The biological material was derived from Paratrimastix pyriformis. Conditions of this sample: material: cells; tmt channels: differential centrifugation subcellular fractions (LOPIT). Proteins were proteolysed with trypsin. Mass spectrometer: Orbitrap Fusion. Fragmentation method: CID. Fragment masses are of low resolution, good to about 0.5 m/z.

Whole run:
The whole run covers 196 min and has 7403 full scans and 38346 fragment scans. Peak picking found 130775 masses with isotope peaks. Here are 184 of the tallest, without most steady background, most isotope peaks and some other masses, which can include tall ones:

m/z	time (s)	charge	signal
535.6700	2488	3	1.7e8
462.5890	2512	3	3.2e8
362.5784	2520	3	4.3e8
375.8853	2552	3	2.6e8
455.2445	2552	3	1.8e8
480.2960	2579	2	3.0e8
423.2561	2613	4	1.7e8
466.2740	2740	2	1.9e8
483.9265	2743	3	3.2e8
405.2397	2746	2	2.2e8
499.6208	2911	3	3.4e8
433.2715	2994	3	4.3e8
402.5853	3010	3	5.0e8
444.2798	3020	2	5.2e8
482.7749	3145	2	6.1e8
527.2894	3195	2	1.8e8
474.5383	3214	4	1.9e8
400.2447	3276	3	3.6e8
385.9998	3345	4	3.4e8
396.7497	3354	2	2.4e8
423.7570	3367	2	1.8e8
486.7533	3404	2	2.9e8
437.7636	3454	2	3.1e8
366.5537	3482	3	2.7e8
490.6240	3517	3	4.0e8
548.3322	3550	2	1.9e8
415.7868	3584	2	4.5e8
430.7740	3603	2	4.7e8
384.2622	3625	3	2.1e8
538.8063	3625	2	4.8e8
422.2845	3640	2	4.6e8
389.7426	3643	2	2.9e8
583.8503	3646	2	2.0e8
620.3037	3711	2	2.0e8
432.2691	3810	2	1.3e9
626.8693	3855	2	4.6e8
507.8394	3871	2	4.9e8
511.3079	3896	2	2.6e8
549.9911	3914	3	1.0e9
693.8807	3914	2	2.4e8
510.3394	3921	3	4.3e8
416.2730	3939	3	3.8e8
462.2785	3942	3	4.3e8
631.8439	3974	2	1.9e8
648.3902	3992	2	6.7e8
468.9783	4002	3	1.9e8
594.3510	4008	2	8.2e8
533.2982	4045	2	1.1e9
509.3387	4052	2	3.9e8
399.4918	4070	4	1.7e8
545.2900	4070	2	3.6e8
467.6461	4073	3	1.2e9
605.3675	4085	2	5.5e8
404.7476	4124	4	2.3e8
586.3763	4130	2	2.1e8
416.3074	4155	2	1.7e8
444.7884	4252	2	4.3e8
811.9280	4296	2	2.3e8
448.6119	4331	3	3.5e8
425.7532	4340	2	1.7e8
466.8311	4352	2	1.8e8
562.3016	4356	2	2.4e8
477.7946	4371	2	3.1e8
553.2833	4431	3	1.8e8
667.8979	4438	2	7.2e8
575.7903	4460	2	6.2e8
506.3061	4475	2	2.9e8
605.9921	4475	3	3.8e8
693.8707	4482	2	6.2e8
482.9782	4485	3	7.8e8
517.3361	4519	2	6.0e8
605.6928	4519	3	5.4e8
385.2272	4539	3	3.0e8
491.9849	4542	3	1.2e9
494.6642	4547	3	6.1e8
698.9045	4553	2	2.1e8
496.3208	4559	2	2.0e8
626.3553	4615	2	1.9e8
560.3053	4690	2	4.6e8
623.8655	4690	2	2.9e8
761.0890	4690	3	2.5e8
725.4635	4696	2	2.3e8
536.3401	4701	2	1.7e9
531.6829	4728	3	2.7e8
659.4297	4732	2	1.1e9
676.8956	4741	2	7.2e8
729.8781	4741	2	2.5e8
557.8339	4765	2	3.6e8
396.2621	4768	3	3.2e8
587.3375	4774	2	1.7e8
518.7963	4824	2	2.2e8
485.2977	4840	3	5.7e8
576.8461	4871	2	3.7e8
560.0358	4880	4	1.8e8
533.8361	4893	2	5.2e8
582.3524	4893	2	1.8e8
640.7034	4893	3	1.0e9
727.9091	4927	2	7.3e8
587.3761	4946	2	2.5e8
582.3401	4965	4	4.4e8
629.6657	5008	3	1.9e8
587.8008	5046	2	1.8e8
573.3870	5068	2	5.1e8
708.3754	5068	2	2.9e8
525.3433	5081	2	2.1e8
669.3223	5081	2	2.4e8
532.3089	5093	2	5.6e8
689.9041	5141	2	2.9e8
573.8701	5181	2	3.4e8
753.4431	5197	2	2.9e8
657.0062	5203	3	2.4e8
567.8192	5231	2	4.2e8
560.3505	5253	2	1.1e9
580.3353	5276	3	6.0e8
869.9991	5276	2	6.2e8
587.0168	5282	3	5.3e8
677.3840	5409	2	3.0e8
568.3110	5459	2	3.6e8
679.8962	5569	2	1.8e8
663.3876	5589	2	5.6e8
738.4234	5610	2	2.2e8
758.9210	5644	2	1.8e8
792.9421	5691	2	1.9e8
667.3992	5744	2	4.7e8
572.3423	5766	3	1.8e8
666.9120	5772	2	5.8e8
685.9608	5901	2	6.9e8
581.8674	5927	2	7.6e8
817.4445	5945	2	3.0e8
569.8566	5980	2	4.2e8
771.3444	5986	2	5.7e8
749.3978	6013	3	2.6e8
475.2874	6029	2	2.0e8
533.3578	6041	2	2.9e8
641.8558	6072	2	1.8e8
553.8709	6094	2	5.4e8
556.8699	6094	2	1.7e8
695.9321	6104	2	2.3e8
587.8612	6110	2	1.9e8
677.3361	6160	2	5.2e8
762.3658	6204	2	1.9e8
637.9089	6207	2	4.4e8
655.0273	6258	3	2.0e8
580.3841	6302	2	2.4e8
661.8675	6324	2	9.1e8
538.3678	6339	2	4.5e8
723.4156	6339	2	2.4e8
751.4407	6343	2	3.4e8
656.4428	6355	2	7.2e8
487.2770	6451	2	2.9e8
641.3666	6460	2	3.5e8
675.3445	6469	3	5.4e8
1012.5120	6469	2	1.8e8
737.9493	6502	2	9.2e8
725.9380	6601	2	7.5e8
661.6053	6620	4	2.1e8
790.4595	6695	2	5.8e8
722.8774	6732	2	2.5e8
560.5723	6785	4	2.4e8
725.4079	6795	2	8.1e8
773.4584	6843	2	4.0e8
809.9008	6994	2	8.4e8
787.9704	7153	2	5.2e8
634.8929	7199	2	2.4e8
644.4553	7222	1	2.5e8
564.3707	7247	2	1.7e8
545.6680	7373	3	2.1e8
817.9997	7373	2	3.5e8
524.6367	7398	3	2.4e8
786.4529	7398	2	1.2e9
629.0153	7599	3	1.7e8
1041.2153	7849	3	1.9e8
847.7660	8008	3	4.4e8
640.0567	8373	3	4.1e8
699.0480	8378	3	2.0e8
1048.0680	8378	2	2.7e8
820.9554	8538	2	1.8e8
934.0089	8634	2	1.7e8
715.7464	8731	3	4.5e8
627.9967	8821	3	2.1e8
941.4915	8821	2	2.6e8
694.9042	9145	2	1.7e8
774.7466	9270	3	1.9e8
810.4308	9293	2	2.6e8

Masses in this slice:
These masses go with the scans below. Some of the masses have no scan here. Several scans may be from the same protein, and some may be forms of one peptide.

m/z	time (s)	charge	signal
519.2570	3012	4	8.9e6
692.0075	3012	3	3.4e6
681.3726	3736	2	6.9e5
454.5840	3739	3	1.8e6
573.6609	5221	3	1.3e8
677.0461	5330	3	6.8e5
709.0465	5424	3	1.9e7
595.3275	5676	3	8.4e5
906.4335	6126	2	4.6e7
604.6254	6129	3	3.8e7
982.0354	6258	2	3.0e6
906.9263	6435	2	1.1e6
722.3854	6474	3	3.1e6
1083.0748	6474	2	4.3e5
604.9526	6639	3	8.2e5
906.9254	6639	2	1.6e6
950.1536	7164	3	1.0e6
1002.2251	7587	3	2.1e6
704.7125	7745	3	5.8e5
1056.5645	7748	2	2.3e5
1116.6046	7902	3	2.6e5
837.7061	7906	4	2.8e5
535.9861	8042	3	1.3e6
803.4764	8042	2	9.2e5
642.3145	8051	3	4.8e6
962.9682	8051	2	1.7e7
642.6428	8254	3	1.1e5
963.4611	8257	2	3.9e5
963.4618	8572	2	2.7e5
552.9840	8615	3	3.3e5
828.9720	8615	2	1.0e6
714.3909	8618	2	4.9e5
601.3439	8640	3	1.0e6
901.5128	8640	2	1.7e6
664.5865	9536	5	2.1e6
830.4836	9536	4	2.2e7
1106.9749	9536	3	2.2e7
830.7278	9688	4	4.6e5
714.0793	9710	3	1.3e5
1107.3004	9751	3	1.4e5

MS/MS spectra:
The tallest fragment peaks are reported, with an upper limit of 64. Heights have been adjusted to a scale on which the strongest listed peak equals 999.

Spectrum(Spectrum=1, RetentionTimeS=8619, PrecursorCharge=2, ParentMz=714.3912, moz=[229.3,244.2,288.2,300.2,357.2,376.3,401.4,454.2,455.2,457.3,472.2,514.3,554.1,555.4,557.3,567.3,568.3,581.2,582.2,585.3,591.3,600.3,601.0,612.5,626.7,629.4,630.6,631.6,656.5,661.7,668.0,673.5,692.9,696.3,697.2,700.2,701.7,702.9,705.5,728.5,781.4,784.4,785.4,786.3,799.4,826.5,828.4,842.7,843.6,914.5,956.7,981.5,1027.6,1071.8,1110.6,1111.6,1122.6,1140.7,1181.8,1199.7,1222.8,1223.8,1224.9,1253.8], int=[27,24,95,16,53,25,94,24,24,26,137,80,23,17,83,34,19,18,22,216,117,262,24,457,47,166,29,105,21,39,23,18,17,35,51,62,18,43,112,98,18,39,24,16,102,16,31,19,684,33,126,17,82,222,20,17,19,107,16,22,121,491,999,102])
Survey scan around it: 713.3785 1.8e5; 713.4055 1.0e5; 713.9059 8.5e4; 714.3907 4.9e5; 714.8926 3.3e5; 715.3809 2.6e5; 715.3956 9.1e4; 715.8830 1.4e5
Fragment ions: 288.2 [y2+ +IR]; 401.4 [y3+ +L]; 514.3 [y4+ +L]; 629.4 [y5+ +D]; 728.5 [y6+ +V]; 843.6 [y7+ +D]; 956.7 [y8+ +I]; 1071.8 [y9+ +D]; 1199.7 [y10+ +Q]; 600.3 [y10++]; 229.3 [b2+ +DL]; 357.2 [b3+ +Q]; 472.2 [b4+ +D]; 585.3 [b5+ +I]; 700.2 [b6+ +D]; 799.4 [b7+ +V]; 914.5 [b8+ +D]; 1027.6 [b9+ +L]; 1140.7 [b10+ +L]; 1253.8 [b11+ +I]; 612.5 [y5-NH3+]; 454.2 [b4-H2O+]; 567.3 [b5-H2O+]; 557.3 [a5+]; 705.5 [p-H2O++]
First choice: DLQDIDVDLLIR
Probability: 99%
Source protein: Ribosome production factor 1 (PAPYR_6219, A0ABQ8UI52)

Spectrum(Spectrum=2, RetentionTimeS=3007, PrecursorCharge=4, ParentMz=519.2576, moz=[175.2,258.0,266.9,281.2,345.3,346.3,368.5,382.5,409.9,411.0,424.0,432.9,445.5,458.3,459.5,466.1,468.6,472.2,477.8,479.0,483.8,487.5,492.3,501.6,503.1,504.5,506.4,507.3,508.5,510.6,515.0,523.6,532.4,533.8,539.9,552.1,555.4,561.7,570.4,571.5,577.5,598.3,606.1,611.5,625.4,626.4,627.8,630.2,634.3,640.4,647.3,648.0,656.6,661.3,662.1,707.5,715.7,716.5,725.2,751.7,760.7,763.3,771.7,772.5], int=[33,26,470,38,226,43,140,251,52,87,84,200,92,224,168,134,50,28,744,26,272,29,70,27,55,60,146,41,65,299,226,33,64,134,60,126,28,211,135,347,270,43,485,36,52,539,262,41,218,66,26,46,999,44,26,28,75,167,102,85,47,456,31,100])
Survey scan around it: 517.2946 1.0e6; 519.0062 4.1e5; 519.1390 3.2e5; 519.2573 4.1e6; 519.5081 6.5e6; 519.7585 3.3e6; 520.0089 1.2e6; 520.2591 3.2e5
Fragment ions: 175.2 [y1+ +R]; 445.5 [y3+ +NR]; 266.9 [y4++ +S]; 506.4 [y8++]; 570.4 [y9++ +Q]; 606.1 [y10++ +A]; 656.6 [y11++ +T]; 725.2 [y12++ +H]; 483.8 [y12+++]; 577.5 [y15+++ +IPA]; 345.3 [b1+ +[+229.1629]-D]; 458.3 [b2+ +I]; 555.4 [b3+ +P]; 626.4 [b4+ +A]; 382.5 [b5++ +H]; 432.9 [b6++ +T]; 477.8 [y7++ or y12-H2O+++]; 634.3 [b10++ or b15+++]; 763.3 [b5+ or b12-H2O++]; 515.0 [p-H2O++++]
First choice: [+229.1629]-DIPAHTAQGFC[+57.0215]DSNRR
Probability: 99%
Source protein: Ribosome production factor 1 (PAPYR_6219, A0ABQ8UI52)

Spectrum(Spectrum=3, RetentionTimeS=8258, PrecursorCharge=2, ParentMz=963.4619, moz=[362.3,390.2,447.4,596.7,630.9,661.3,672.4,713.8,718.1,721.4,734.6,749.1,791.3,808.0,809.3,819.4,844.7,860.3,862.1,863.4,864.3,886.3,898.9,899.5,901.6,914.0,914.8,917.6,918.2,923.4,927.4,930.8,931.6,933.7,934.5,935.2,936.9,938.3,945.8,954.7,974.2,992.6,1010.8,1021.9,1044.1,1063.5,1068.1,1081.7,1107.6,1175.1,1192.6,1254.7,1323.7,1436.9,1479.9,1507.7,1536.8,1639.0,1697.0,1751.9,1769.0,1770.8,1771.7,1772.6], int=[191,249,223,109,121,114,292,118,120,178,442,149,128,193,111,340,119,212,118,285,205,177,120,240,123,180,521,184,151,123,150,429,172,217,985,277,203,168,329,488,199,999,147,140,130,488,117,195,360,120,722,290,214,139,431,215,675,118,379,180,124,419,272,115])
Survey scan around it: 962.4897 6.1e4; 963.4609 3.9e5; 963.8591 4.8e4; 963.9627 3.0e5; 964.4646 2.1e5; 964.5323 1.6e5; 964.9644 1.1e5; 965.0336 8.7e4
Fragment ions: 734.6 [y6+]; 992.6 [y8+ +Q[+0.9840]E]; 1107.6 [y9+ +D]; 1254.7 [y10+ +F]; 1479.9 [y12+ +PQ]; 1536.8 [y13+ +G]; 390.2 [b1+ +[+229.1629]-C[+57.0215]]; 447.4 [b2+ +G]; 672.4 [b4+ +PQ]; 819.4 [b5+ +F]; 934.5 [b6+ +D]; 1063.5 [b7+ +Q[+0.9840]]; 1192.6 [b8+ +E]; 1323.7 [b9+ +M]; 1436.9 [b10+ +L]; 1507.7 [b11+ +A]; 1751.9 [b13+ +ML]; 917.6 [b6-NH3+]; 362.3 [a1+]; 954.7 [p-H2O++]
First choice: [+229.1629]-C[+57.0215]GPQFDQ[+0.9840]EMLAMLR
Probability: 99%
Source protein: Ribosome production factor 1 (PAPYR_6219, A0ABQ8UI52)

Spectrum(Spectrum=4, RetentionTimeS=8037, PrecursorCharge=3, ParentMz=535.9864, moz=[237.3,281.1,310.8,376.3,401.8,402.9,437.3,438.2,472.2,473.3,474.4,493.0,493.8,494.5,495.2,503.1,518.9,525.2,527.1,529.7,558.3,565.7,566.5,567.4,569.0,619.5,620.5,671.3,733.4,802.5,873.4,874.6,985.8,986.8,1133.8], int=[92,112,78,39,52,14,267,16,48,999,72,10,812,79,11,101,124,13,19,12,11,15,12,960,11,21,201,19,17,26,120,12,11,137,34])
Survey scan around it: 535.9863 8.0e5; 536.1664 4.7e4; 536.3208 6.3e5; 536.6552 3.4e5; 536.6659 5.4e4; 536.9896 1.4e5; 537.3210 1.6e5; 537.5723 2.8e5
Fragment ions: 376.3 [y1+ +K[+229.1629]]; 473.3 [y2+ +P]; 237.3 [y2++]; 620.5 [y3+ +F]; 310.8 [y3++]; 802.5 [b5+]; 401.8 [b5++]; 873.4 [b6+ +A]; 437.3 [b6++]; 986.8 [b7+ +L]; 493.8 [b7++]; 1133.8 [b8+ +F]; 567.4 [b8++]; 474.4 [y2+ isotope]; 874.6 [b6+ isotope]
First choice: [+229.1629]-AQEIMALFPK[+229.1629]
Probability: 99%
Source protein: Ribosome production factor 1 (PAPYR_6219, A0ABQ8UI52)

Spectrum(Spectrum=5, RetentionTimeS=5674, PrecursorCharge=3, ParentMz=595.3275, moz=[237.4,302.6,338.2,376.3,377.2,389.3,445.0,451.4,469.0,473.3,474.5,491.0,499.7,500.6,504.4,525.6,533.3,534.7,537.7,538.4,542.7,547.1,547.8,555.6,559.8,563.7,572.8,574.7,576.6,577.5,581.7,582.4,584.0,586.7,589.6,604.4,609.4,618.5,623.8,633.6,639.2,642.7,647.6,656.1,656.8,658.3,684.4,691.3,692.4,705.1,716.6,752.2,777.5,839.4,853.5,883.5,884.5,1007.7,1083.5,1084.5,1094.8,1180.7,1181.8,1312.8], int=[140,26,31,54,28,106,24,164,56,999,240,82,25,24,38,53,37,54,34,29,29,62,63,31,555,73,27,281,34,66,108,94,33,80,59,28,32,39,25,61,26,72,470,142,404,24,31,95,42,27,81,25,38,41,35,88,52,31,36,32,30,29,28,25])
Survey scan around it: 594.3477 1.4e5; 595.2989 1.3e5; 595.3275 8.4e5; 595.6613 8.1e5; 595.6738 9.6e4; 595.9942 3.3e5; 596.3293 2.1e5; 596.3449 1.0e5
Fragment ions: 376.3 [y1+ +K[+229.1629]]; 473.3 [y2+ +P]; 237.4 [y2++]; 604.4 [y3+ +M]; 691.3 [y4+ +S]; 451.4 [y6++ +PI]; 777.5 [y12++]; 582.4 [b5+]; 883.5 [b8+ +VAM]; 491.0 [b9++ +P]; 1180.7 [b11+ +IS]; 656.8 [b12++ +M]; 705.1 [b13++ +P]; 581.7 [b11-H2O++]; 647.6 [b12-H2O++]; 474.5 [y2+ isotope]; 692.4 [y4+ isotope]
First choice: TEITHVAMPISMPK[+229.1629]
Probability: 99%
Source protein: Ribosome production factor 1 (PAPYR_6219, A0ABQ8UI52)

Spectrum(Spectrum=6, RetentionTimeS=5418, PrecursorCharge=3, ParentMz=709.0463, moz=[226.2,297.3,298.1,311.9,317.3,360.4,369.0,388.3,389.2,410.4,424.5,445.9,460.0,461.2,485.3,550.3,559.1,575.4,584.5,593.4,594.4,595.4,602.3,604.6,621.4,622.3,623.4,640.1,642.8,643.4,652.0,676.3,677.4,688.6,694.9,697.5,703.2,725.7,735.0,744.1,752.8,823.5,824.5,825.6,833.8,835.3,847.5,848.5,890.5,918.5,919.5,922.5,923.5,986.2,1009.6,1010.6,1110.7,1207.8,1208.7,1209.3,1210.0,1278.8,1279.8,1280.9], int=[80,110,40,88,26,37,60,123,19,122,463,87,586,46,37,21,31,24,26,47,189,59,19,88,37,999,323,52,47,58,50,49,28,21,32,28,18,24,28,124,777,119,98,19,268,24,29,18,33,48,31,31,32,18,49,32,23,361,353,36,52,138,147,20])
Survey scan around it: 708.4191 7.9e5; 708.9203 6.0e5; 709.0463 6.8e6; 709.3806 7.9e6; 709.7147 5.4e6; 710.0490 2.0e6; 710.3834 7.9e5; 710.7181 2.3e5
Fragment ions: 575.4 [y5+]; 676.3 [y6+ +T]; 823.5 [y7+ +F]; 922.5 [y8+ +V]; 1009.6 [y9+ +S]; 1110.7 [y10+ +T]; 1207.8 [y11+ +P]; 604.6 [y11++]; 1278.8 [y12+ +A]; 640.1 [y12++]; 752.8 [y14++ +PQ]; 317.3 [b1+ +[+229.1629]-S]; 388.3 [b2+ +A]; 485.3 [b3+ +P]; 622.3 [b4+ +H]; 311.9 [b4++]; 847.5 [b6+ +PQ]; 424.5 [b6++]; 918.5 [b7+ +A]; 559.1 [b9++ +PT]; 652.0 [b11++ +SV]; 725.7 [b12++ +F]; 833.8 [b14++ +TD]; 460.0 [b7++ or y4+]; 389.2 [b2+ isotope]; 623.4 [b4+ isotope]; 677.4 [y6+ isotope]; 848.5 [b6+ isotope]; 919.5 [b7+ isotope]; 1010.6 [y9+ isotope]
First choice: [+229.1629]-SAPHPQAPTSVFTDIATR
Probability: 99%
Source protein: Ribosome production factor 1 (PAPYR_6219, A0ABQ8UI52)

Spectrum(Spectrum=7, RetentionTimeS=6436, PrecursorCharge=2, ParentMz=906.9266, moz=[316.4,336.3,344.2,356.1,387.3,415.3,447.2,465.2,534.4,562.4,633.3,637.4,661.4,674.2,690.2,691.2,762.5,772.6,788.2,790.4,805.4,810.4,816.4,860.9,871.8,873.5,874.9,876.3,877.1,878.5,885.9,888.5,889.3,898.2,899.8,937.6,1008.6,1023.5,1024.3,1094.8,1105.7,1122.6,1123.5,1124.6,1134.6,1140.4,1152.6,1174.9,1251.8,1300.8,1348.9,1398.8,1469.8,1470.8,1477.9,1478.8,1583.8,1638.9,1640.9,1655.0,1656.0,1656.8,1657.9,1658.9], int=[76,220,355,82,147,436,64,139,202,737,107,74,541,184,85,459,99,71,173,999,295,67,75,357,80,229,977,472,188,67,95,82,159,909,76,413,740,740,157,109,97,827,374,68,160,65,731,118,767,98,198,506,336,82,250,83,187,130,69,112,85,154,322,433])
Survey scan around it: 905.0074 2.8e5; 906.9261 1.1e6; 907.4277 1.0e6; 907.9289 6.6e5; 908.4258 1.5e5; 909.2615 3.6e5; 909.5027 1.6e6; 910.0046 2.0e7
Fragment ions: 690.2 [y5+]; 805.4 [y6+ +N[+0.9840]]; 876.3 [y7+ +A]; 1023.5 [y8+ +F]; 1152.6 [y9+ +E]; 1398.8 [y11+ +FV]; 1469.8 [y12+ +A]; 344.2 [b1+ +[+229.1629]-N]; 415.3 [b2+ +A]; 562.4 [b3+ +F]; 661.4 [b4+ +V]; 790.4 [b5+ +E]; 937.6 [b6+ +F]; 1008.6 [b7+ +A]; 1638.9 [b12+]; 447.2 [y3-NH3+]; 1134.6 [y9-H2O+]; 772.6 [b5-H2O+]; 1105.7 [b8-H2O+]; 316.4 [a1+]; 387.3 [a2+]; 534.4 [a3+]; 762.5 [a5+]; 898.2 [p-H2O++]; 877.1 [y7+ isotope]; 1024.3 [y8+ isotope]; 1470.8 [y12+ isotope]
First choice: [+229.1629]-NAFVEFAN[+0.9840]PEEC[+57.0215]R
Probability: 55%
Next best: [+229.1629]-NAFVEFANPEEC[+57.0215]R[+0.9840] (15%)
Too few site-determining ions to place the modification firmly.
Source protein: Ribosome production factor 1 (PAPYR_6219, A0ABQ8UI52), if the peptide is right

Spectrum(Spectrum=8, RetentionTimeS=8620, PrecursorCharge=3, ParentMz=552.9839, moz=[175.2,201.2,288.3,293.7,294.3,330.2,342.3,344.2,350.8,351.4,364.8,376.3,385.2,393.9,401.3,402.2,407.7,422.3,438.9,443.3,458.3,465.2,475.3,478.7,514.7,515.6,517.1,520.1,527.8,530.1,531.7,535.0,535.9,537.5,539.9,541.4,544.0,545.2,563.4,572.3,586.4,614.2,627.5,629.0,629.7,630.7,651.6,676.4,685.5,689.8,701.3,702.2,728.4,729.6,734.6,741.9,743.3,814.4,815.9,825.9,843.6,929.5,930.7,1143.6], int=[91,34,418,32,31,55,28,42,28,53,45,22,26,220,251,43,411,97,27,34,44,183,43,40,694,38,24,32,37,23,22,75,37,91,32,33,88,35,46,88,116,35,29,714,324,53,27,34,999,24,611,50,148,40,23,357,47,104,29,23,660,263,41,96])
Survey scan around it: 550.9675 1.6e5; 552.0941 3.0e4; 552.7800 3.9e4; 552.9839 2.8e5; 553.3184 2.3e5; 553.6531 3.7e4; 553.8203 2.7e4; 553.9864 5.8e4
Against scan 1, this peptide measures about 229.16 Da heavier. The peaks in common include that scan's y2+, y3+, y6+ and y7+. Shifted by that mass: that scan's b2+ to 458.3, b3+ to 586.4, b4+ to 701.3, b5+ to 814.4, b6+ to 929.5.
Fragment ions: 175.2 [y1+ +R]; 288.3 [y2+ +I]; 401.3 [y3+ +L]; 201.2 [y3++]; 728.4 [y6+ +VDL]; 364.8 [y6++]; 843.6 [y7+ +D]; 422.3 [y7++]; 458.3 [b2+ +[+229.1629]-DL]; 586.4 [b3+ +Q]; 701.3 [b4+ +D]; 814.4 [b5+ +I]; 929.5 [b6+ +D]; 465.2 [b6++]; 1143.6 [b8+ +VD]; 572.3 [b8++]; 629.0 [b9++ +L]; 685.5 [b10++ +L]; 741.9 [b11++ +I]; 514.7 [b7++ or y4+]; 402.2 [y3+ isotope]; 702.2 [b4+ isotope]; 930.7 [b6+ isotope]
First choice: [+229.1629]-DLQDIDVDLLIR
Probability: 99%
Source protein: Ribosome production factor 1 (PAPYR_6219, A0ABQ8UI52)

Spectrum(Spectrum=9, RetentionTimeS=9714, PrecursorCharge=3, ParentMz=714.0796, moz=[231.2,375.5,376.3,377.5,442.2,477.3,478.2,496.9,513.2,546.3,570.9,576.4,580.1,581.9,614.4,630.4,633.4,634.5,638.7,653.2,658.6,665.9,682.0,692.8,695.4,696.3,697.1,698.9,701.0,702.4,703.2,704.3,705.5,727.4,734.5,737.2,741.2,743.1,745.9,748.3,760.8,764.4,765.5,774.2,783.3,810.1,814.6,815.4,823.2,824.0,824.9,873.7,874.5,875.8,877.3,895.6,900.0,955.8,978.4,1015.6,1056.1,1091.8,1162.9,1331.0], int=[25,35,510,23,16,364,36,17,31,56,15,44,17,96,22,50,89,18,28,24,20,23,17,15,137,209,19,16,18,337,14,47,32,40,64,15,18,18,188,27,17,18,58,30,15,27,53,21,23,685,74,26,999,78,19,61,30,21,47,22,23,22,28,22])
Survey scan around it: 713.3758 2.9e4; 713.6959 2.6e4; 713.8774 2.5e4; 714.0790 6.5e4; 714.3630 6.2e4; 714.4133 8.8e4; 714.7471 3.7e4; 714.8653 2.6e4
Fragment ions: 231.2 [y2+ +PD]; 513.2 [y5+ +PAN]; 978.4 [y10+]; 727.4 [b5+]; 895.6 [b7+ +PA]; 1091.8 [b9+ +PV]; 1162.9 [b10+ +A]; 581.9 [b10++]; 630.4 [b11++ +P]; 665.9 [b12++ +A]; 814.6 [b15++ +PVT]; 955.8 [b18++ +PAN]; 695.4 [y7-H2O+]; 696.3 [y7-NH3+]; 697.1 [y7-NH3+ isotope]
First choice: [+229.1629]-LTLGLPAPVAPAPVTPANPD
Probability: 90%
Source protein: Ribosome production factor 1 (PAPYR_6219, A0ABQ8UI52)

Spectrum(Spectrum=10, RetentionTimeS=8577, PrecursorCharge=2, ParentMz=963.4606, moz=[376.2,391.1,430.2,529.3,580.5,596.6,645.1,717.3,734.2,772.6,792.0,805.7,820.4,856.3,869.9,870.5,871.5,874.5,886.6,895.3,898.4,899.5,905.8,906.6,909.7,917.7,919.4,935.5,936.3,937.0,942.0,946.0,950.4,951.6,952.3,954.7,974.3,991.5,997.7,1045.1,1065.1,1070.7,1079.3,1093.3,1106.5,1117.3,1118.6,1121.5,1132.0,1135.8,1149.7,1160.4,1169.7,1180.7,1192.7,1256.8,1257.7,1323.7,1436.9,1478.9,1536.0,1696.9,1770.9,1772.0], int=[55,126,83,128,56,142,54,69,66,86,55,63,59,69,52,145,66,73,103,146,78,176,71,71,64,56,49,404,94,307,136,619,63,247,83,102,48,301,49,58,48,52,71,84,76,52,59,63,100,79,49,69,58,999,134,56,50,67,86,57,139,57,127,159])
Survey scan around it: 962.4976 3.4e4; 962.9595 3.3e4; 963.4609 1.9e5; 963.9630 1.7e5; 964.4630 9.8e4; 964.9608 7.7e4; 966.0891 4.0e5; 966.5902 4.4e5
Same precursor as scan 3, but 5 min later. A modification may sit on another residue here, which would move the fragments between the two sites. The peaks in common include that scan's b8+, b9+ and b10+.
Fragment ions: 991.5 [y8+]; 1106.5 [y9+ +D]; 820.4 [b5+]; 935.5 [b6+ +D]; 1192.7 [b8+ +QE]; 1323.7 [b9+ +M]; 1436.9 [b10+ +L]; 954.7 [p-H2O++]; 936.3 [b6+ isotope]
First choice: [+229.1629]-C[+57.0215]GPQ[+0.9840]FDQEMLAMLR
Probability: 65%
Source protein: Ribosome production factor 1 (PAPYR_6219, A0ABQ8UI52), if the peptide is right

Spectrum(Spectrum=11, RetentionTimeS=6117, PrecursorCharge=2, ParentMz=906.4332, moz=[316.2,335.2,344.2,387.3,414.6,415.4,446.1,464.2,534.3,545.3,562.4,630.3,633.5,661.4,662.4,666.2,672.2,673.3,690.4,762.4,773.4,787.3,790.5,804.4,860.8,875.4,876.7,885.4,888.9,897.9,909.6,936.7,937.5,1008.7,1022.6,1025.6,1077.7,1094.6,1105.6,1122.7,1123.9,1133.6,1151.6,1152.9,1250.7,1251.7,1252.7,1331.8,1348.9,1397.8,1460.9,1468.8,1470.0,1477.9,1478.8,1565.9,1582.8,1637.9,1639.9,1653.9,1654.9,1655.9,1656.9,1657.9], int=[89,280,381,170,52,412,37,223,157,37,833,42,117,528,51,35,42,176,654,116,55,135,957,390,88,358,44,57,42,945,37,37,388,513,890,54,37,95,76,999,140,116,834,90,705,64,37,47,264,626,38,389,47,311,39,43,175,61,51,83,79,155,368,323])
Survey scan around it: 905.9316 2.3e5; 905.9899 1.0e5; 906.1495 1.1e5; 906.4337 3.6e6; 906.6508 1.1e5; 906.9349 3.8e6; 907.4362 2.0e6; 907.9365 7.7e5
Fragment ions: 335.2 [y2+ +C[+57.0215]R]; 464.2 [y3+ +E]; 690.4 [y5+ +PE]; 804.4 [y6+ +N]; 875.4 [y7+ +A]; 1022.6 [y8+ +F]; 1151.6 [y9+ +E]; 1250.7 [y10+ +V]; 1397.8 [y11+ +F]; 1468.8 [y12+ +A]; 344.2 [b1+ +[+229.1629]-N]; 415.4 [b2+ +A]; 562.4 [b3+ +F]; 661.4 [b4+ +V]; 790.5 [b5+ +E]; 937.5 [b6+ +F]; 1008.7 [b7+ +A]; 1122.7 [b8+ +N]; 1348.9 [b10+ +PE]; 1477.9 [b11+ +E]; 1637.9 [b12+ +C[+57.0215]]; 673.3 [y5-NH3+]; 787.3 [y6-NH3+]; 1133.6 [y9-H2O+]; 545.3 [b3-NH3+]; 773.4 [b5-NH3+]; 1105.6 [b8-NH3+]; 1331.8 [b10-NH3+]; 1460.9 [b11-NH3+]; 316.2 [a1+]; 387.3 [a2+]; 534.3 [a3+]; 633.5 [a4+]; 762.4 [a5+]; 909.6 [a6+]; 1094.6 [a8+]; 897.9 [p-H2O++]; 662.4 [b4+ isotope]; 1123.9 [b8+ isotope]; 1251.7 [y10+ isotope]; 1470.0 [y12+ isotope]; 1478.8 [b11+ isotope]
First choice: [+229.1629]-NAFVEFANPEEC[+57.0215]R
Probability: 99%
Source protein: Ribosome production factor 1 (PAPYR_6219, A0ABQ8UI52)

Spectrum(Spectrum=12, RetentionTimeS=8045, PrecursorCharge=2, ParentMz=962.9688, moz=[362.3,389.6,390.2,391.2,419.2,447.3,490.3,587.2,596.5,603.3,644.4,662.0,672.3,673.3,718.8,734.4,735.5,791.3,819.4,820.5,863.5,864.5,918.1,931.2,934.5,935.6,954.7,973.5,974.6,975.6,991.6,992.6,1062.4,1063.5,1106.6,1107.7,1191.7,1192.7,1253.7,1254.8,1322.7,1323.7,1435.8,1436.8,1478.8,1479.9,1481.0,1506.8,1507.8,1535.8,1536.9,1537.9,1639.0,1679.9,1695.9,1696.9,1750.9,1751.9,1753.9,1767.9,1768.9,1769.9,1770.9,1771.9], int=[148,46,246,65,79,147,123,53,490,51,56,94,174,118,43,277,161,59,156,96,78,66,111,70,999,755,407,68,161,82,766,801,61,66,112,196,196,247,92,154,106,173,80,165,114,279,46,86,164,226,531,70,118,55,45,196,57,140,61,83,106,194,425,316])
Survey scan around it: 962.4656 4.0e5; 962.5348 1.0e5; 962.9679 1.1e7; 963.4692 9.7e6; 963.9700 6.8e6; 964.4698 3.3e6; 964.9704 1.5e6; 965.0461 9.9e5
Relative to scan 3, the neutral mass is about 0.99 Da lighter. The peaks in common include that scan's b1+, b2+, b4+, b5+, b6+ and y6+.
Fragment ions: 490.3 [y4+]; 603.3 [y5+ +L]; 734.4 [y6+ +M]; 863.5 [y7+ +E]; 991.6 [y8+ +Q]; 1106.6 [y9+ +D]; 1253.7 [y10+ +F]; 1478.8 [y12+ +PQ]; 1535.8 [y13+ +G]; 390.2 [b1+ +[+229.1629]-C[+57.0215]]; 447.3 [b2+ +G]; 672.3 [b4+ +PQ]; 819.4 [b5+ +F]; 934.5 [b6+ +D]; 1062.4 [b7+ +Q]; 1191.7 [b8+ +E]; 1322.7 [b9+ +M]; 1435.8 [b10+ +L]; 1506.8 [b11+ +A]; 1750.9 [b13+ +ML]; 973.5 [y8-H2O+]; 974.6 [y8-NH3+]; 362.3 [a1+]; 644.4 [a4+]; 391.2 [b1+ isotope]; 735.5 [y6+ isotope]; 820.5 [b5+ isotope]; 935.6 [b6+ isotope]; 975.6 [y8-NH3+ isotope]
First choice: [+229.1629]-C[+57.0215]GPQFDQEMLAMLR
Probability: 99%
Source protein: Ribosome production factor 1 (PAPYR_6219, A0ABQ8UI52)

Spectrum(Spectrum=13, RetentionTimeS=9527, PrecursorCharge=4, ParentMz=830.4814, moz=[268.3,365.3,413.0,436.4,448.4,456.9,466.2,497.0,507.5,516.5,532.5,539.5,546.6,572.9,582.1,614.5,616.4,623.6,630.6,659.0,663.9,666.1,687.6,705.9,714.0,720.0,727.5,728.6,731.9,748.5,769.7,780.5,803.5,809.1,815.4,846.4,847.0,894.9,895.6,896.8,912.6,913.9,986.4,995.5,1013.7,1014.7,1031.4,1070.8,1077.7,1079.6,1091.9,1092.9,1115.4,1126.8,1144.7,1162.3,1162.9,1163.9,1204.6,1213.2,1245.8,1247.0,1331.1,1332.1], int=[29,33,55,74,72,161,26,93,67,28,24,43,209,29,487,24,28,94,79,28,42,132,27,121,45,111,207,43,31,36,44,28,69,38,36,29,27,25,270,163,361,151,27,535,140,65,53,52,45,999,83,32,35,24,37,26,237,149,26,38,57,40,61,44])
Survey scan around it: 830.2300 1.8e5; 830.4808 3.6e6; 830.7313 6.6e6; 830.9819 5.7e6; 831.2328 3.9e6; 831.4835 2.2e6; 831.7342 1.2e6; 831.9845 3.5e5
Relative to scan 9, this peptide measures about 1178.68 Da heavier. Recurring here: that scan's b5+, b9+, b10+, b10++ and b12++.
Fragment ions: 616.4 [y5+]; 687.6 [y6+ +A]; 912.6 [y8+ +PQ]; 456.9 [y8++]; 1013.7 [y9+ +T]; 507.5 [y9++]; 1126.8 [y10+ +I]; 995.5 [y19++]; 614.5 [b4+]; 727.5 [b5+ +L]; 497.0 [b8++ +PAP]; 1091.9 [b9+ +V]; 546.6 [b9++]; 1162.9 [b10+ +A]; 582.1 [b10++]; 1331.1 [b12+ +PA]; 666.1 [b12++]; 539.5 [b3-H2O+]; 895.6 [b7+ or y8-NH3+]; 728.6 [b5+ isotope]; 1014.7 [y9+ isotope]; 1092.9 [b9+ isotope]; 1163.9 [b10+ isotope]; 1332.1 [b12+ isotope]
First choice: [+229.1629]-LTLGLPAPVAPAPVTPANPDAITPQATLNLR
Probability: 99%
Source protein: Ribosome production factor 1 (PAPYR_6219, A0ABQ8UI52)

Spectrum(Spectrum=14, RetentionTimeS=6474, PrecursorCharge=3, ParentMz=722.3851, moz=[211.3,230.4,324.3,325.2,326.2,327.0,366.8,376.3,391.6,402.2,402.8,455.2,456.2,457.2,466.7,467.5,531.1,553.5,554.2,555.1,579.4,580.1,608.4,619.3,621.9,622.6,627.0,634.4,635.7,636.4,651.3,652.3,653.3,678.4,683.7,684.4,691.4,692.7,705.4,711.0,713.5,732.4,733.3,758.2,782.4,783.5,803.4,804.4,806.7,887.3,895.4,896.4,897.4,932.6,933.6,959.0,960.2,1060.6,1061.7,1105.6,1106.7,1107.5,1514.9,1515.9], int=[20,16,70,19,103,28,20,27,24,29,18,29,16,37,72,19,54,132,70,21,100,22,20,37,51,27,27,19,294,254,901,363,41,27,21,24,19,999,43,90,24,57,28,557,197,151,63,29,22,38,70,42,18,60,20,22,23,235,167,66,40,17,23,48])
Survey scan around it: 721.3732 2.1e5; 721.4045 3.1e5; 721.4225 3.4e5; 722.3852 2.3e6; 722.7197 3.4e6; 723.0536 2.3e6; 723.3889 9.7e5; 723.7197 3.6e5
Fragment ions: 457.2 [y4+]; 554.2 [y5+ +P]; 651.3 [y6+ +P]; 326.2 [y6++]; 782.4 [y7+ +M]; 391.6 [y7++]; 895.4 [y8+ +L]; 1105.6 [y10+ +PI]; 553.5 [y10++]; 619.3 [b4+]; 732.4 [b5+ +L]; 803.4 [b6+ +A]; 1060.6 [b8+ +EQ]; 579.4 [b9++ +P]; 635.7 [b10++ +I]; 692.7 [b11++ +L]; 1514.9 [b12+ +M]; 758.2 [b12++]; 627.0 [b10-H2O++]; 555.1 [y5+ isotope]; 652.3 [y6+ isotope]; 733.3 [b5+ isotope]; 804.4 [b6+ isotope]; 896.4 [y8+ isotope]; 1061.7 [b8+ isotope]; 1106.7 [y10+ isotope]
First choice: [+229.1629]-SC[+57.0215]AALAEQPILMPPPGQR
Probability: 99%
Source protein: Ribosome production factor 1 (PAPYR_6219, A0ABQ8UI52)

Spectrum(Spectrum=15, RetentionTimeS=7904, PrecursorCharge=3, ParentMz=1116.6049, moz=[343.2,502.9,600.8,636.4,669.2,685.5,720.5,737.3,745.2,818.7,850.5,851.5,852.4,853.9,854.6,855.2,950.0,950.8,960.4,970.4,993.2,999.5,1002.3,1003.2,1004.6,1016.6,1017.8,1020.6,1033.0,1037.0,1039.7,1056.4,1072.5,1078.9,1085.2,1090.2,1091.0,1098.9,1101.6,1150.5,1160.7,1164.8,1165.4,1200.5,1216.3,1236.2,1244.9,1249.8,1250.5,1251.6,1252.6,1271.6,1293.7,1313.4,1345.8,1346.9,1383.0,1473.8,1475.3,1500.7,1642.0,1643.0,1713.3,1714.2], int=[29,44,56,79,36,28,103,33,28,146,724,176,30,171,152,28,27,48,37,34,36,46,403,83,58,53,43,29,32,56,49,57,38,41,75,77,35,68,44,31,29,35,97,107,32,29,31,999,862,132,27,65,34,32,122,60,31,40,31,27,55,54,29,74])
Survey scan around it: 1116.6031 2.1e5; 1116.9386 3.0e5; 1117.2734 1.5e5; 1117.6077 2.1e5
Fragment ions: 850.5 [y8+]; 1020.6 [y10+ +AV]; 1345.8 [y13+ +PEV]; 1642.0 [y16+ +PAQ]; 636.4 [b4+]; 737.3 [b5+ +T]; 1004.6 [b8+ +PVA]; 502.9 [b8++]; 1271.6 [b11+ +PVA]; 720.5 [b13++ +PA]; 818.7 [b15++ +PV]; 853.9 [b16++ +A]; 1002.3 [b19++ +PAQ]; 1164.8 [b22++ +PEV]; 1249.8 [b24++ +AV]; 1200.5 [b23++ or b10+]; 851.5 [y8+ isotope]; 1643.0 [y16+ isotope]
First choice: [+229.1629]-ATHPTPVAPVAPAPVAPAQPEVAVPPAGQFAY
Probability: 90%
Source protein: Ribosome production factor 1 (PAPYR_6219, A0ABQ8UI52)

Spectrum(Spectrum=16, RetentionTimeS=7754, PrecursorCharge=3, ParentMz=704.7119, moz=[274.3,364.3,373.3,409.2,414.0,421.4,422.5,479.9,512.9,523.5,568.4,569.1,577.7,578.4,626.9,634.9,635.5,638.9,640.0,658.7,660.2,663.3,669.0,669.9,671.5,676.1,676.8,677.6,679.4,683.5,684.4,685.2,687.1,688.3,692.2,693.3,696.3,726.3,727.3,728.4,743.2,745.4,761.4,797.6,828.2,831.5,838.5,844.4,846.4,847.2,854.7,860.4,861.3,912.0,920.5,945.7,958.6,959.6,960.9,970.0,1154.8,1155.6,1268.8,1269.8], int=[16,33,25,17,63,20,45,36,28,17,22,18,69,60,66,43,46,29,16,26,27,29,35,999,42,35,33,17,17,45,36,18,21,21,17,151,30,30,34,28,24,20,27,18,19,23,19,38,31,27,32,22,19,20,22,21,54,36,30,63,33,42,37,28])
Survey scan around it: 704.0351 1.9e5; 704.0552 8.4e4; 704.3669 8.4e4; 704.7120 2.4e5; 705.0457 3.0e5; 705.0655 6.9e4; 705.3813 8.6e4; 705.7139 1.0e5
Fragment ions: 568.4 [y4+]; 696.3 [y5+ +Q]; 1154.8 [y9+]; 1268.8 [y10+ +N]; 634.9 [y10++]; 745.4 [b5+]; 844.4 [b6+ +V]; 958.6 [b7+ +N]; 959.6 [b7+ isotope]; 1269.8 [y10+ isotope]
First choice: [+229.1629]-ALPM[+15.9949]SVNPIM[+15.9949]TQFFVR
Probability: 99%
Source protein: Ribosome production factor 1 (PAPYR_6219, A0ABQ8UI52)

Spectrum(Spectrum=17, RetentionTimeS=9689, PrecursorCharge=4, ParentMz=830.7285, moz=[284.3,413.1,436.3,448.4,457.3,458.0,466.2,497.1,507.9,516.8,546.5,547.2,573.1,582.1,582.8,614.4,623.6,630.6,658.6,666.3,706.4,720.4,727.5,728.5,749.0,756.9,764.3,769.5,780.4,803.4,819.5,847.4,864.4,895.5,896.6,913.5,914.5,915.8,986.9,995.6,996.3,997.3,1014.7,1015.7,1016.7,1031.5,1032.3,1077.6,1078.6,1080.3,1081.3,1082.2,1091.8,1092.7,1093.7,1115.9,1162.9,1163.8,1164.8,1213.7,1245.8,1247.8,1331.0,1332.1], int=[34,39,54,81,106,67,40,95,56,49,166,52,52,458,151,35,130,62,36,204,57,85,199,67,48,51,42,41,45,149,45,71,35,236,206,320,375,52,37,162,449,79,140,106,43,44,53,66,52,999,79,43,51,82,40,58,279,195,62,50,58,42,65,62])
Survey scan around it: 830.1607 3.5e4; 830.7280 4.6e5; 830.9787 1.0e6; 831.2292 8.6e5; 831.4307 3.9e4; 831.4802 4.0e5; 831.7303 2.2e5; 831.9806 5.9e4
Against scan 13, this peptide measures about 0.99 Da heavier. Shared peaks include that scan's b9++, b10+, b10++, b12+, b12++, y8++, y9++ and y19++.
Fragment ions: 913.5 [y8+]; 457.3 [y8++]; 1014.7 [y9+ +T]; 507.9 [y9++]; 995.6 [y19++]; 614.4 [b4+]; 727.5 [b5+ +L]; 497.1 [b8++ +PAP]; 1091.8 [b9+ +V]; 546.5 [b9++]; 1162.9 [b10+ +A]; 582.1 [b10++]; 1331.0 [b12+ +PA]; 666.3 [b12++]; 448.4 [b7++ or y8-H2O++]; 895.5 [b7+ or y8-H2O+]; 728.5 [b5+ isotope]; 1015.7 [y9+ isotope]; 1163.8 [b10+ isotope]; 1332.1 [b12+ isotope]
First choice: [+229.1629]-LTLGLPAPVAPAPVTPANPDAITPQATLN[+0.9840]LR
Probability: 50%
Next best: [+229.1629]-LTLGLPAPVAPAPVTPANPDAITPQ[+0.9840]ATLNLR (35%)
Too few site-determining ions to place the modification firmly.
Source protein: Ribosome production factor 1 (PAPYR_6219, A0ABQ8UI52)

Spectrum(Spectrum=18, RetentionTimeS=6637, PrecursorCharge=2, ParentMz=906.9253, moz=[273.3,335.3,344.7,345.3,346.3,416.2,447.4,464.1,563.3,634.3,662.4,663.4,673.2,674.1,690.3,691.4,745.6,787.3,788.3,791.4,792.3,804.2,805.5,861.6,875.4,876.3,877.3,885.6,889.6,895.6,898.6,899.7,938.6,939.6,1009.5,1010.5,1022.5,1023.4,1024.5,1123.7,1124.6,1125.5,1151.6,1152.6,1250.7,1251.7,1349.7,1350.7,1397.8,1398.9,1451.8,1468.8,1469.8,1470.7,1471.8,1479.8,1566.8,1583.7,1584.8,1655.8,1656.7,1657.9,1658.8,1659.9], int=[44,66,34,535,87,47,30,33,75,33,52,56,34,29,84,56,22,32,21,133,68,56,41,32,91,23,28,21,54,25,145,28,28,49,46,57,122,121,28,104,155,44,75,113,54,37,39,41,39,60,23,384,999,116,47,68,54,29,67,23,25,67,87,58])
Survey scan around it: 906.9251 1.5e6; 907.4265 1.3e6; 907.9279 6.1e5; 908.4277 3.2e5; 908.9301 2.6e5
Compared with scan 11, the neutral mass is about 0.98 Da heavier. Recurring here: that scan's y3+, y5+, y7+, y8+, y9+, y10+, y11+ and y12+.
Fragment ions: 335.3 [y2+ +C[+57.0215]R]; 464.1 [y3+ +E]; 690.3 [y5+ +PE]; 875.4 [y7+ +AN]; 1022.5 [y8+ +F]; 1151.6 [y9+ +E]; 1250.7 [y10+ +V]; 1397.8 [y11+ +F]; 1468.8 [y12+ +A]; 345.3 [b1+ +[+229.1629]-N[+0.9840]]; 416.2 [b2+ +A]; 563.3 [b3+ +F]; 662.4 [b4+ +V]; 791.4 [b5+ +E]; 938.6 [b6+ +F]; 1009.5 [b7+ +A]; 1123.7 [b8+ +N]; 1349.7 [b10+ +PE]; 787.3 [y6-NH3+]; 1451.8 [y12-NH3+]; 634.3 [a4+]; 788.3 [y6-NH3+ isotope]; 792.3 [b5+ isotope]; 876.3 [y7+ isotope]; 1251.7 [y10+ isotope]; 1350.7 [b10+ isotope]
First choice: [+229.1629]-N[+0.9840]AFVEFANPEEC[+57.0215]R
Probability: 99%
Source protein: Ribosome production factor 1 (PAPYR_6219, A0ABQ8UI52)

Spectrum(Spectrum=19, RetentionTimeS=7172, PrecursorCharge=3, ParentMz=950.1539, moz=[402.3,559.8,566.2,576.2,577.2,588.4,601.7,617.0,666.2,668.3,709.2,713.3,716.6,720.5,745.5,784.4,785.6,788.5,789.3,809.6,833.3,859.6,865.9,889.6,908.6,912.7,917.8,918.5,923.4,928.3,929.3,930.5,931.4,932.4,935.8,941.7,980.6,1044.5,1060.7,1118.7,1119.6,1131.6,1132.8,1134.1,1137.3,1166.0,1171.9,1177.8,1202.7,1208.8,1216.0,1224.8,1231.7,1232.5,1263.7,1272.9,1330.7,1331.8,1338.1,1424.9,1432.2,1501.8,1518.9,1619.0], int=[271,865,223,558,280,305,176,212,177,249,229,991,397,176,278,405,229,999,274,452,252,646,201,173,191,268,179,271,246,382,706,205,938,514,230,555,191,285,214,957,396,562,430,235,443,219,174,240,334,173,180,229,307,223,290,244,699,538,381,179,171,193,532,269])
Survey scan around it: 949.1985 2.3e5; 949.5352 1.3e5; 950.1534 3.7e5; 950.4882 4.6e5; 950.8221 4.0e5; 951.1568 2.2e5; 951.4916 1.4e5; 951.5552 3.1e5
Fragment ions: 576.2 [y5+]; 713.3 [y6+ +H]; 784.4 [y7+ +A]; 931.4 [y8+ +F]; 1044.5 [y9+ +L]; 1131.6 [y10+ +S]; 566.2 [y10++]; 1202.7 [y11+ +A]; 601.7 [y11++]; 709.2 [y13++ +SQ]; 809.6 [y15++ +VT]; 865.9 [y16++ +I]; 923.4 [y17++ +D]; 980.6 [y18++ +N]; 402.3 [b2+ +[+229.1629]-GD]; 588.4 [b4+ +SV]; 788.5 [b6+ +TV]; 889.6 [b7+ +T]; 1118.7 [b9+ +ND]; 1231.7 [b10+ +I]; 716.6 [b12++ +VT]; 859.6 [b15++ +SQA]; 1137.3 [b20++]; 1166.0 [b21++ +G]; 1338.1 [b24++ +NVM]; 1330.7 [y12+ or b11+]; 1501.8 [y14-NH3+ or b13-NH3+]; 1518.9 [b13+ or y14+]; 577.2 [y5+ isotope]; 789.3 [b6+ isotope]; 932.4 [y8+ isotope]; 1119.6 [b9+ isotope]; 1132.8 [y10+ isotope]
First choice: [+229.1629]-GDSVTVTNDIVTSQASLFAHGNVMR
Probability: 99%
Source protein: Ribosome production factor 1 (PAPYR_6219, A0ABQ8UI52)

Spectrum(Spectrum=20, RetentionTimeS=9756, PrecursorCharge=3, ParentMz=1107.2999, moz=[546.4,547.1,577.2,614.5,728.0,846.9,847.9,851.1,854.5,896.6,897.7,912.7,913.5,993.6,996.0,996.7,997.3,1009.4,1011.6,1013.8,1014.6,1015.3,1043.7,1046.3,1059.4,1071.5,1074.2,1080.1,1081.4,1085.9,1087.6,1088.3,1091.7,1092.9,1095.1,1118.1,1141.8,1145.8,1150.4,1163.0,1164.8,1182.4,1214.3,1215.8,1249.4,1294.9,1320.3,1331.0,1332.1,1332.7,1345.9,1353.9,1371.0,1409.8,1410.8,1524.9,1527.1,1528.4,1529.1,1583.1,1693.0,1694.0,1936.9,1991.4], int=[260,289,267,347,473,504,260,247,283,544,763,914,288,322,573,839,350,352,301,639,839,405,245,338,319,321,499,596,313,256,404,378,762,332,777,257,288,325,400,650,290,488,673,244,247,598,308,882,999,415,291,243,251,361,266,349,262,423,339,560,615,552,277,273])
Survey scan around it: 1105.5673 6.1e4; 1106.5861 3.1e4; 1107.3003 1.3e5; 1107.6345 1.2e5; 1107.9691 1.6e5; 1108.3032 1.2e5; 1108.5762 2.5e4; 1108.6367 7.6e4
Fragment ions: 1014.6 [y9+]; 1524.9 [y14+]; 1693.0 [y16+ +PA]; 846.9 [y16++]; 897.7 [y17++ +T]; 996.0 [y19++ +PV]; 1164.8 [y23++]; 1353.9 [y27++]; 614.5 [b4+]; 1091.7 [b9+]; 546.4 [b9++]; 1163.0 [b10+ +A]; 1331.0 [b12+ +PA]; 1527.1 [b14+ +PV]; 854.5 [b16-H2O++]; 1694.0 [y16+ isotope]
First choice: [+229.1629]-LTLGLPAPVAPAPVTPANPDAITPQ[+0.9840]ATLNLR
Probability: 40%
Next best: [+229.1629]-LTLGLPAPVAPAPVTPANPDAITPQATLN[+0.9840]LR (30%); [+229.1629]-LTLGLPAPVAPAPVTPAN[+0.9840]PDAITPQATLNLR (15%)
Too few site-determining ions to place the modification firmly.
Source protein: Ribosome production factor 1 (PAPYR_6219, A0ABQ8UI52)

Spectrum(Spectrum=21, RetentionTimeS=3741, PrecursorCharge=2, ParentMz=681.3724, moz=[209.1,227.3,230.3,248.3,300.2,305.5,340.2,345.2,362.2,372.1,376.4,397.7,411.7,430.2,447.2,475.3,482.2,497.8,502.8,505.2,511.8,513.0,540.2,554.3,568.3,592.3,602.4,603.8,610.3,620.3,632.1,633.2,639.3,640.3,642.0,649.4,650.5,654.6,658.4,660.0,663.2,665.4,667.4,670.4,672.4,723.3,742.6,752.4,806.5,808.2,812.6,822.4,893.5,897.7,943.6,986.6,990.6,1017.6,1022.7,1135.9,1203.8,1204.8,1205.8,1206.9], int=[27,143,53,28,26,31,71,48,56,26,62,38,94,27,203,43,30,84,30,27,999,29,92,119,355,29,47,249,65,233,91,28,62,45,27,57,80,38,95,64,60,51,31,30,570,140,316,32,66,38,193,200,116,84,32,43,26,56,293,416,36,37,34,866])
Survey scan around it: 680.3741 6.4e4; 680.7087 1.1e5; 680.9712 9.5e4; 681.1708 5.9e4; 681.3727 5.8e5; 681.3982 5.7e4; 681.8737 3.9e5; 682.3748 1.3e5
Fragment ions: 227.3 [y2+ +AH]; 340.2 [y3+ +I]; 540.2 [y5+ +AE]; 639.3 [y6+ +V]; 752.4 [y7+ +I]; 1017.6 [y9+ +HQ]; 345.2 [b1+ +[+229.1629]-D]; 482.2 [b2+ +H]; 610.3 [b3+ +Q]; 723.3 [b4+ +I]; 822.4 [b5+ +V]; 411.7 [b5++]; 893.5 [b6+ +A]; 447.2 [b6++]; 1022.7 [b7+ +E]; 511.8 [b7++]; 1135.9 [b8+ +I]; 568.3 [b8++]; 1206.9 [b9+ +A]; 603.8 [b9++]; 209.1 [y2-H2O+]; 592.3 [b3-H2O+]; 672.4 [p-H2O++]
First choice: [+229.1629]-DHQIVAEIAH
Probability: 99%
Source protein: Ribosome production factor 1 (PAPYR_6219, A0ABQ8UI52)

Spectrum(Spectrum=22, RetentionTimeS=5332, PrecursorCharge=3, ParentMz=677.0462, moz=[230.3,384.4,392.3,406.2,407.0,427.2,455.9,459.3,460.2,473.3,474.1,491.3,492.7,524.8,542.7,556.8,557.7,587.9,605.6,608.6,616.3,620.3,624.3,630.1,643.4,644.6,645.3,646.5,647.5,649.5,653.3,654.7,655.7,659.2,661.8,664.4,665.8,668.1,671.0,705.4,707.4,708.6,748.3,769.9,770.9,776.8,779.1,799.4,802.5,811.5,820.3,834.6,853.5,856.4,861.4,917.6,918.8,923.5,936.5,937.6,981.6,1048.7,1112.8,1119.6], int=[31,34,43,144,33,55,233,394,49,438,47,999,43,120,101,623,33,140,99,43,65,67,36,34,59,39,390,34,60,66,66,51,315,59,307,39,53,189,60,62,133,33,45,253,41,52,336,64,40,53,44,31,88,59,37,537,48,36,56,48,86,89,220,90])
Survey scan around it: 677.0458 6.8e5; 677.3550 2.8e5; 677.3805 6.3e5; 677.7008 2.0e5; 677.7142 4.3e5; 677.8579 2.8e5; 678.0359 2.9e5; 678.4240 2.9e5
Fragment ions: 473.3 [y2+ +PK[+229.1629]]; 620.3 [y3+ +M[+15.9949]]; 707.4 [y4+ +S]; 917.6 [y6+ +PI]; 459.3 [y6++]; 1048.7 [y7+ +M]; 524.8 [y7++]; 1119.6 [y8+ +A]; 811.5 [b5+]; 406.2 [b5++]; 455.9 [b6++ +V]; 981.6 [b7+ +A]; 491.3 [b7++]; 1112.8 [b8+ +M]; 556.8 [b8++]; 605.6 [b9++ +P]; 661.8 [b10++ +I]; 705.4 [b11++ +S]; 779.1 [b12++ +M[+15.9949]]; 802.5 [y5-H2O+]; 769.9 [b12-H2O++]; 708.6 [y4+ isotope]
First choice: [+229.1629]-TEITHVAMPISM[+15.9949]PK[+229.1629]
Probability: 99%
Source protein: Ribosome production factor 1 (PAPYR_6219, A0ABQ8UI52)

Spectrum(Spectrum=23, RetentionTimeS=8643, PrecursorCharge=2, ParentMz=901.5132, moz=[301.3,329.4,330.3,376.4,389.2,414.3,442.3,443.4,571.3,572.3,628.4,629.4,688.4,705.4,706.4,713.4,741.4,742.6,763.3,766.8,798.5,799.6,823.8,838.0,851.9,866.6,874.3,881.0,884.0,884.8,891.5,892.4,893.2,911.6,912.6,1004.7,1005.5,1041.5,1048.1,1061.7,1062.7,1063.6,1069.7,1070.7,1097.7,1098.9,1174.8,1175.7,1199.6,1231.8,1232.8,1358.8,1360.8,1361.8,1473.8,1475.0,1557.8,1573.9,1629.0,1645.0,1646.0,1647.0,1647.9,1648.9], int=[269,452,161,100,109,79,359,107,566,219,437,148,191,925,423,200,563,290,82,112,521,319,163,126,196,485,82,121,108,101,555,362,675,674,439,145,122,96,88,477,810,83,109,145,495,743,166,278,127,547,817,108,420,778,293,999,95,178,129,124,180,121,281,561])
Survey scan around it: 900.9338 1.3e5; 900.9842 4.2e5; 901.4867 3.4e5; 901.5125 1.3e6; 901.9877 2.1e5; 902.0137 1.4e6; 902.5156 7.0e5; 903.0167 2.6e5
Fragment ions: 705.4 [y6+]; 891.5 [y7+ +W]; 1004.7 [y8+ +L]; 1061.7 [y9+ +G]; 1174.8 [y10+ +L]; 1231.8 [y11+ +G]; 1360.8 [y12+ +E]; 1473.8 [y13+ +L]; 329.4 [b1+ +[+229.1629]-V]; 442.3 [b2+ +L]; 571.3 [b3+ +E]; 628.4 [b4+ +G]; 741.4 [b5+ +L]; 798.5 [b6+ +G]; 911.6 [b7+ +L]; 1097.7 [b8+ +W]; 688.4 [y6-NH3+]; 301.3 [a1+]; 414.3 [a2+]; 1069.7 [a8+]; 443.4 [b2+ isotope]; 572.3 [b3+ isotope]; 629.4 [b4+ isotope]; 706.4 [y6+ isotope]; 742.6 [b5+ isotope]; 799.6 [b6+ isotope]; 912.6 [b7+ isotope]
First choice: [+229.1629]-VLEGLGLWPYQAAR
Probability: 99%
Source protein: Ribosome production factor 1 (PAPYR_6219, A0ABQ8UI52)

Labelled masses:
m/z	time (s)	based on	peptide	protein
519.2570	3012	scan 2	[+229.1629]-DIPAHTAQGFC[+57.0215]DSNRR	Ribosome production factor 1 (A0ABQ8UI52)
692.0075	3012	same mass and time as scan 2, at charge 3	[+229.1629]-DIPAHTAQGFC[+57.0215]DSNRR	Ribosome production factor 1 (A0ABQ8UI52)
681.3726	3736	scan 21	[+229.1629]-DHQIVAEIAH	Ribosome production factor 1 (A0ABQ8UI52)
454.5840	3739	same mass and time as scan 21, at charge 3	[+229.1629]-DHQIVAEIAH	Ribosome production factor 1 (A0ABQ8UI52)
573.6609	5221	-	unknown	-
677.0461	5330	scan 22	[+229.1629]-TEITHVAMPISM[+15.9949]PK[+229.1629]	Ribosome production factor 1 (A0ABQ8UI52)
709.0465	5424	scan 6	[+229.1629]-SAPHPQAPTSVFTDIATR	Ribosome production factor 1 (A0ABQ8UI52)
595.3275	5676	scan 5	TEITHVAMPISMPK[+229.1629]	Ribosome production factor 1 (A0ABQ8UI52)
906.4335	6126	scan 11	[+229.1629]-NAFVEFANPEEC[+57.0215]R	Ribosome production factor 1 (A0ABQ8UI52)
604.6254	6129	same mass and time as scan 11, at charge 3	[+229.1629]-NAFVEFANPEEC[+57.0215]R	Ribosome production factor 1 (A0ABQ8UI52)
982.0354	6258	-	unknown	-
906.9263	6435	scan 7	[+229.1629]-NAFVEFAN[+0.9840]PEEC[+57.0215]R (uncertain)	Ribosome production factor 1 (A0ABQ8UI52), if the peptide is right
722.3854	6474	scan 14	[+229.1629]-SC[+57.0215]AALAEQPILMPPPGQR	Ribosome production factor 1 (A0ABQ8UI52)
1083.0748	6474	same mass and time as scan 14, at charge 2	[+229.1629]-SC[+57.0215]AALAEQPILMPPPGQR	Ribosome production factor 1 (A0ABQ8UI52)
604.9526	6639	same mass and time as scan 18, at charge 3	[+229.1629]-N[+0.9840]AFVEFANPEEC[+57.0215]R	Ribosome production factor 1 (A0ABQ8UI52)
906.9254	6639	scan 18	[+229.1629]-N[+0.9840]AFVEFANPEEC[+57.0215]R	Ribosome production factor 1 (A0ABQ8UI52)
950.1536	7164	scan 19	[+229.1629]-GDSVTVTNDIVTSQASLFAHGNVMR	Ribosome production factor 1 (A0ABQ8UI52)
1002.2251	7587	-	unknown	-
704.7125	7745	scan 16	[+229.1629]-ALPM[+15.9949]SVNPIM[+15.9949]TQFFVR	Ribosome production factor 1 (A0ABQ8UI52)
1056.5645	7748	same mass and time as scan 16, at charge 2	[+229.1629]-ALPM[+15.9949]SVNPIM[+15.9949]TQFFVR	Ribosome production factor 1 (A0ABQ8UI52)
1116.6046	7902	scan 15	[+229.1629]-ATHPTPVAPVAPAPVAPAQPEVAVPPAGQFAY	Ribosome production factor 1 (A0ABQ8UI52)
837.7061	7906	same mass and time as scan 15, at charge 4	[+229.1629]-ATHPTPVAPVAPAPVAPAQPEVAVPPAGQFAY	Ribosome production factor 1 (A0ABQ8UI52)
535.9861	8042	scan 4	[+229.1629]-AQEIMALFPK[+229.1629]	Ribosome production factor 1 (A0ABQ8UI52)
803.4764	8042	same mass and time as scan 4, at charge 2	[+229.1629]-AQEIMALFPK[+229.1629]	Ribosome production factor 1 (A0ABQ8UI52)
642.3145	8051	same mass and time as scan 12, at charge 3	[+229.1629]-C[+57.0215]GPQFDQEMLAMLR	Ribosome production factor 1 (A0ABQ8UI52)
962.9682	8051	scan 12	[+229.1629]-C[+57.0215]GPQFDQEMLAMLR	Ribosome production factor 1 (A0ABQ8UI52)
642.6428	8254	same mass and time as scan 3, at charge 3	[+229.1629]-C[+57.0215]GPQFDQ[+0.9840]EMLAMLR	Ribosome production factor 1 (A0ABQ8UI52)
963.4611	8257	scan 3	[+229.1629]-C[+57.0215]GPQFDQ[+0.9840]EMLAMLR	Ribosome production factor 1 (A0ABQ8UI52)
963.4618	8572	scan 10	[+229.1629]-C[+57.0215]GPQ[+0.9840]FDQEMLAMLR (uncertain)	Ribosome production factor 1 (A0ABQ8UI52), if the peptide is right
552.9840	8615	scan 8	[+229.1629]-DLQDIDVDLLIR	Ribosome production factor 1 (A0ABQ8UI52)
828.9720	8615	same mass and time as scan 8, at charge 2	[+229.1629]-DLQDIDVDLLIR	Ribosome production factor 1 (A0ABQ8UI52)
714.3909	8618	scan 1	DLQDIDVDLLIR	Ribosome production factor 1 (A0ABQ8UI52)
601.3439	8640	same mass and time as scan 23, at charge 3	[+229.1629]-VLEGLGLWPYQAAR	Ribosome production factor 1 (A0ABQ8UI52)
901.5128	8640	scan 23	[+229.1629]-VLEGLGLWPYQAAR	Ribosome production factor 1 (A0ABQ8UI52)
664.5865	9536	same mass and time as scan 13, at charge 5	[+229.1629]-LTLGLPAPVAPAPVTPANPDAITPQATLNLR	Ribosome production factor 1 (A0ABQ8UI52)
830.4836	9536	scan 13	[+229.1629]-LTLGLPAPVAPAPVTPANPDAITPQATLNLR	Ribosome production factor 1 (A0ABQ8UI52)
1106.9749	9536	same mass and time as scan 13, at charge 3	[+229.1629]-LTLGLPAPVAPAPVTPANPDAITPQATLNLR	Ribosome production factor 1 (A0ABQ8UI52)
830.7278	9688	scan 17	[+229.1629]-LTLGLPAPVAPAPVTPANPDAITPQATLN[+0.9840]LR (site uncertain)	Ribosome production factor 1 (A0ABQ8UI52)
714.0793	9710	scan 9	[+229.1629]-LTLGLPAPVAPAPVTPANPD	Ribosome production factor 1 (A0ABQ8UI52)
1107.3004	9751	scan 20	[+229.1629]-LTLGLPAPVAPAPVTPANPDAITPQ[+0.9840]ATLNLR (site uncertain)	Ribosome production factor 1 (A0ABQ8UI52)

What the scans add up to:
- Scans 1, 2, 3, 4, 5, 6, 8, 9, 11, 12, 13, 14, 15, 16, 17, 18, 19, 20, 21, 22 and 23: 15 peptides of Ribosome production factor 1 (PAPYR_6219, A0ABQ8UI52). These scans cover residues 896-913, 926-937, 952-1013, 1023-1032, 1067-1120, 1157-1170, 1262-1302, 1330-1343 and 1360-1377 of its 1488 residues. Scans 7 and 10 may belong here too.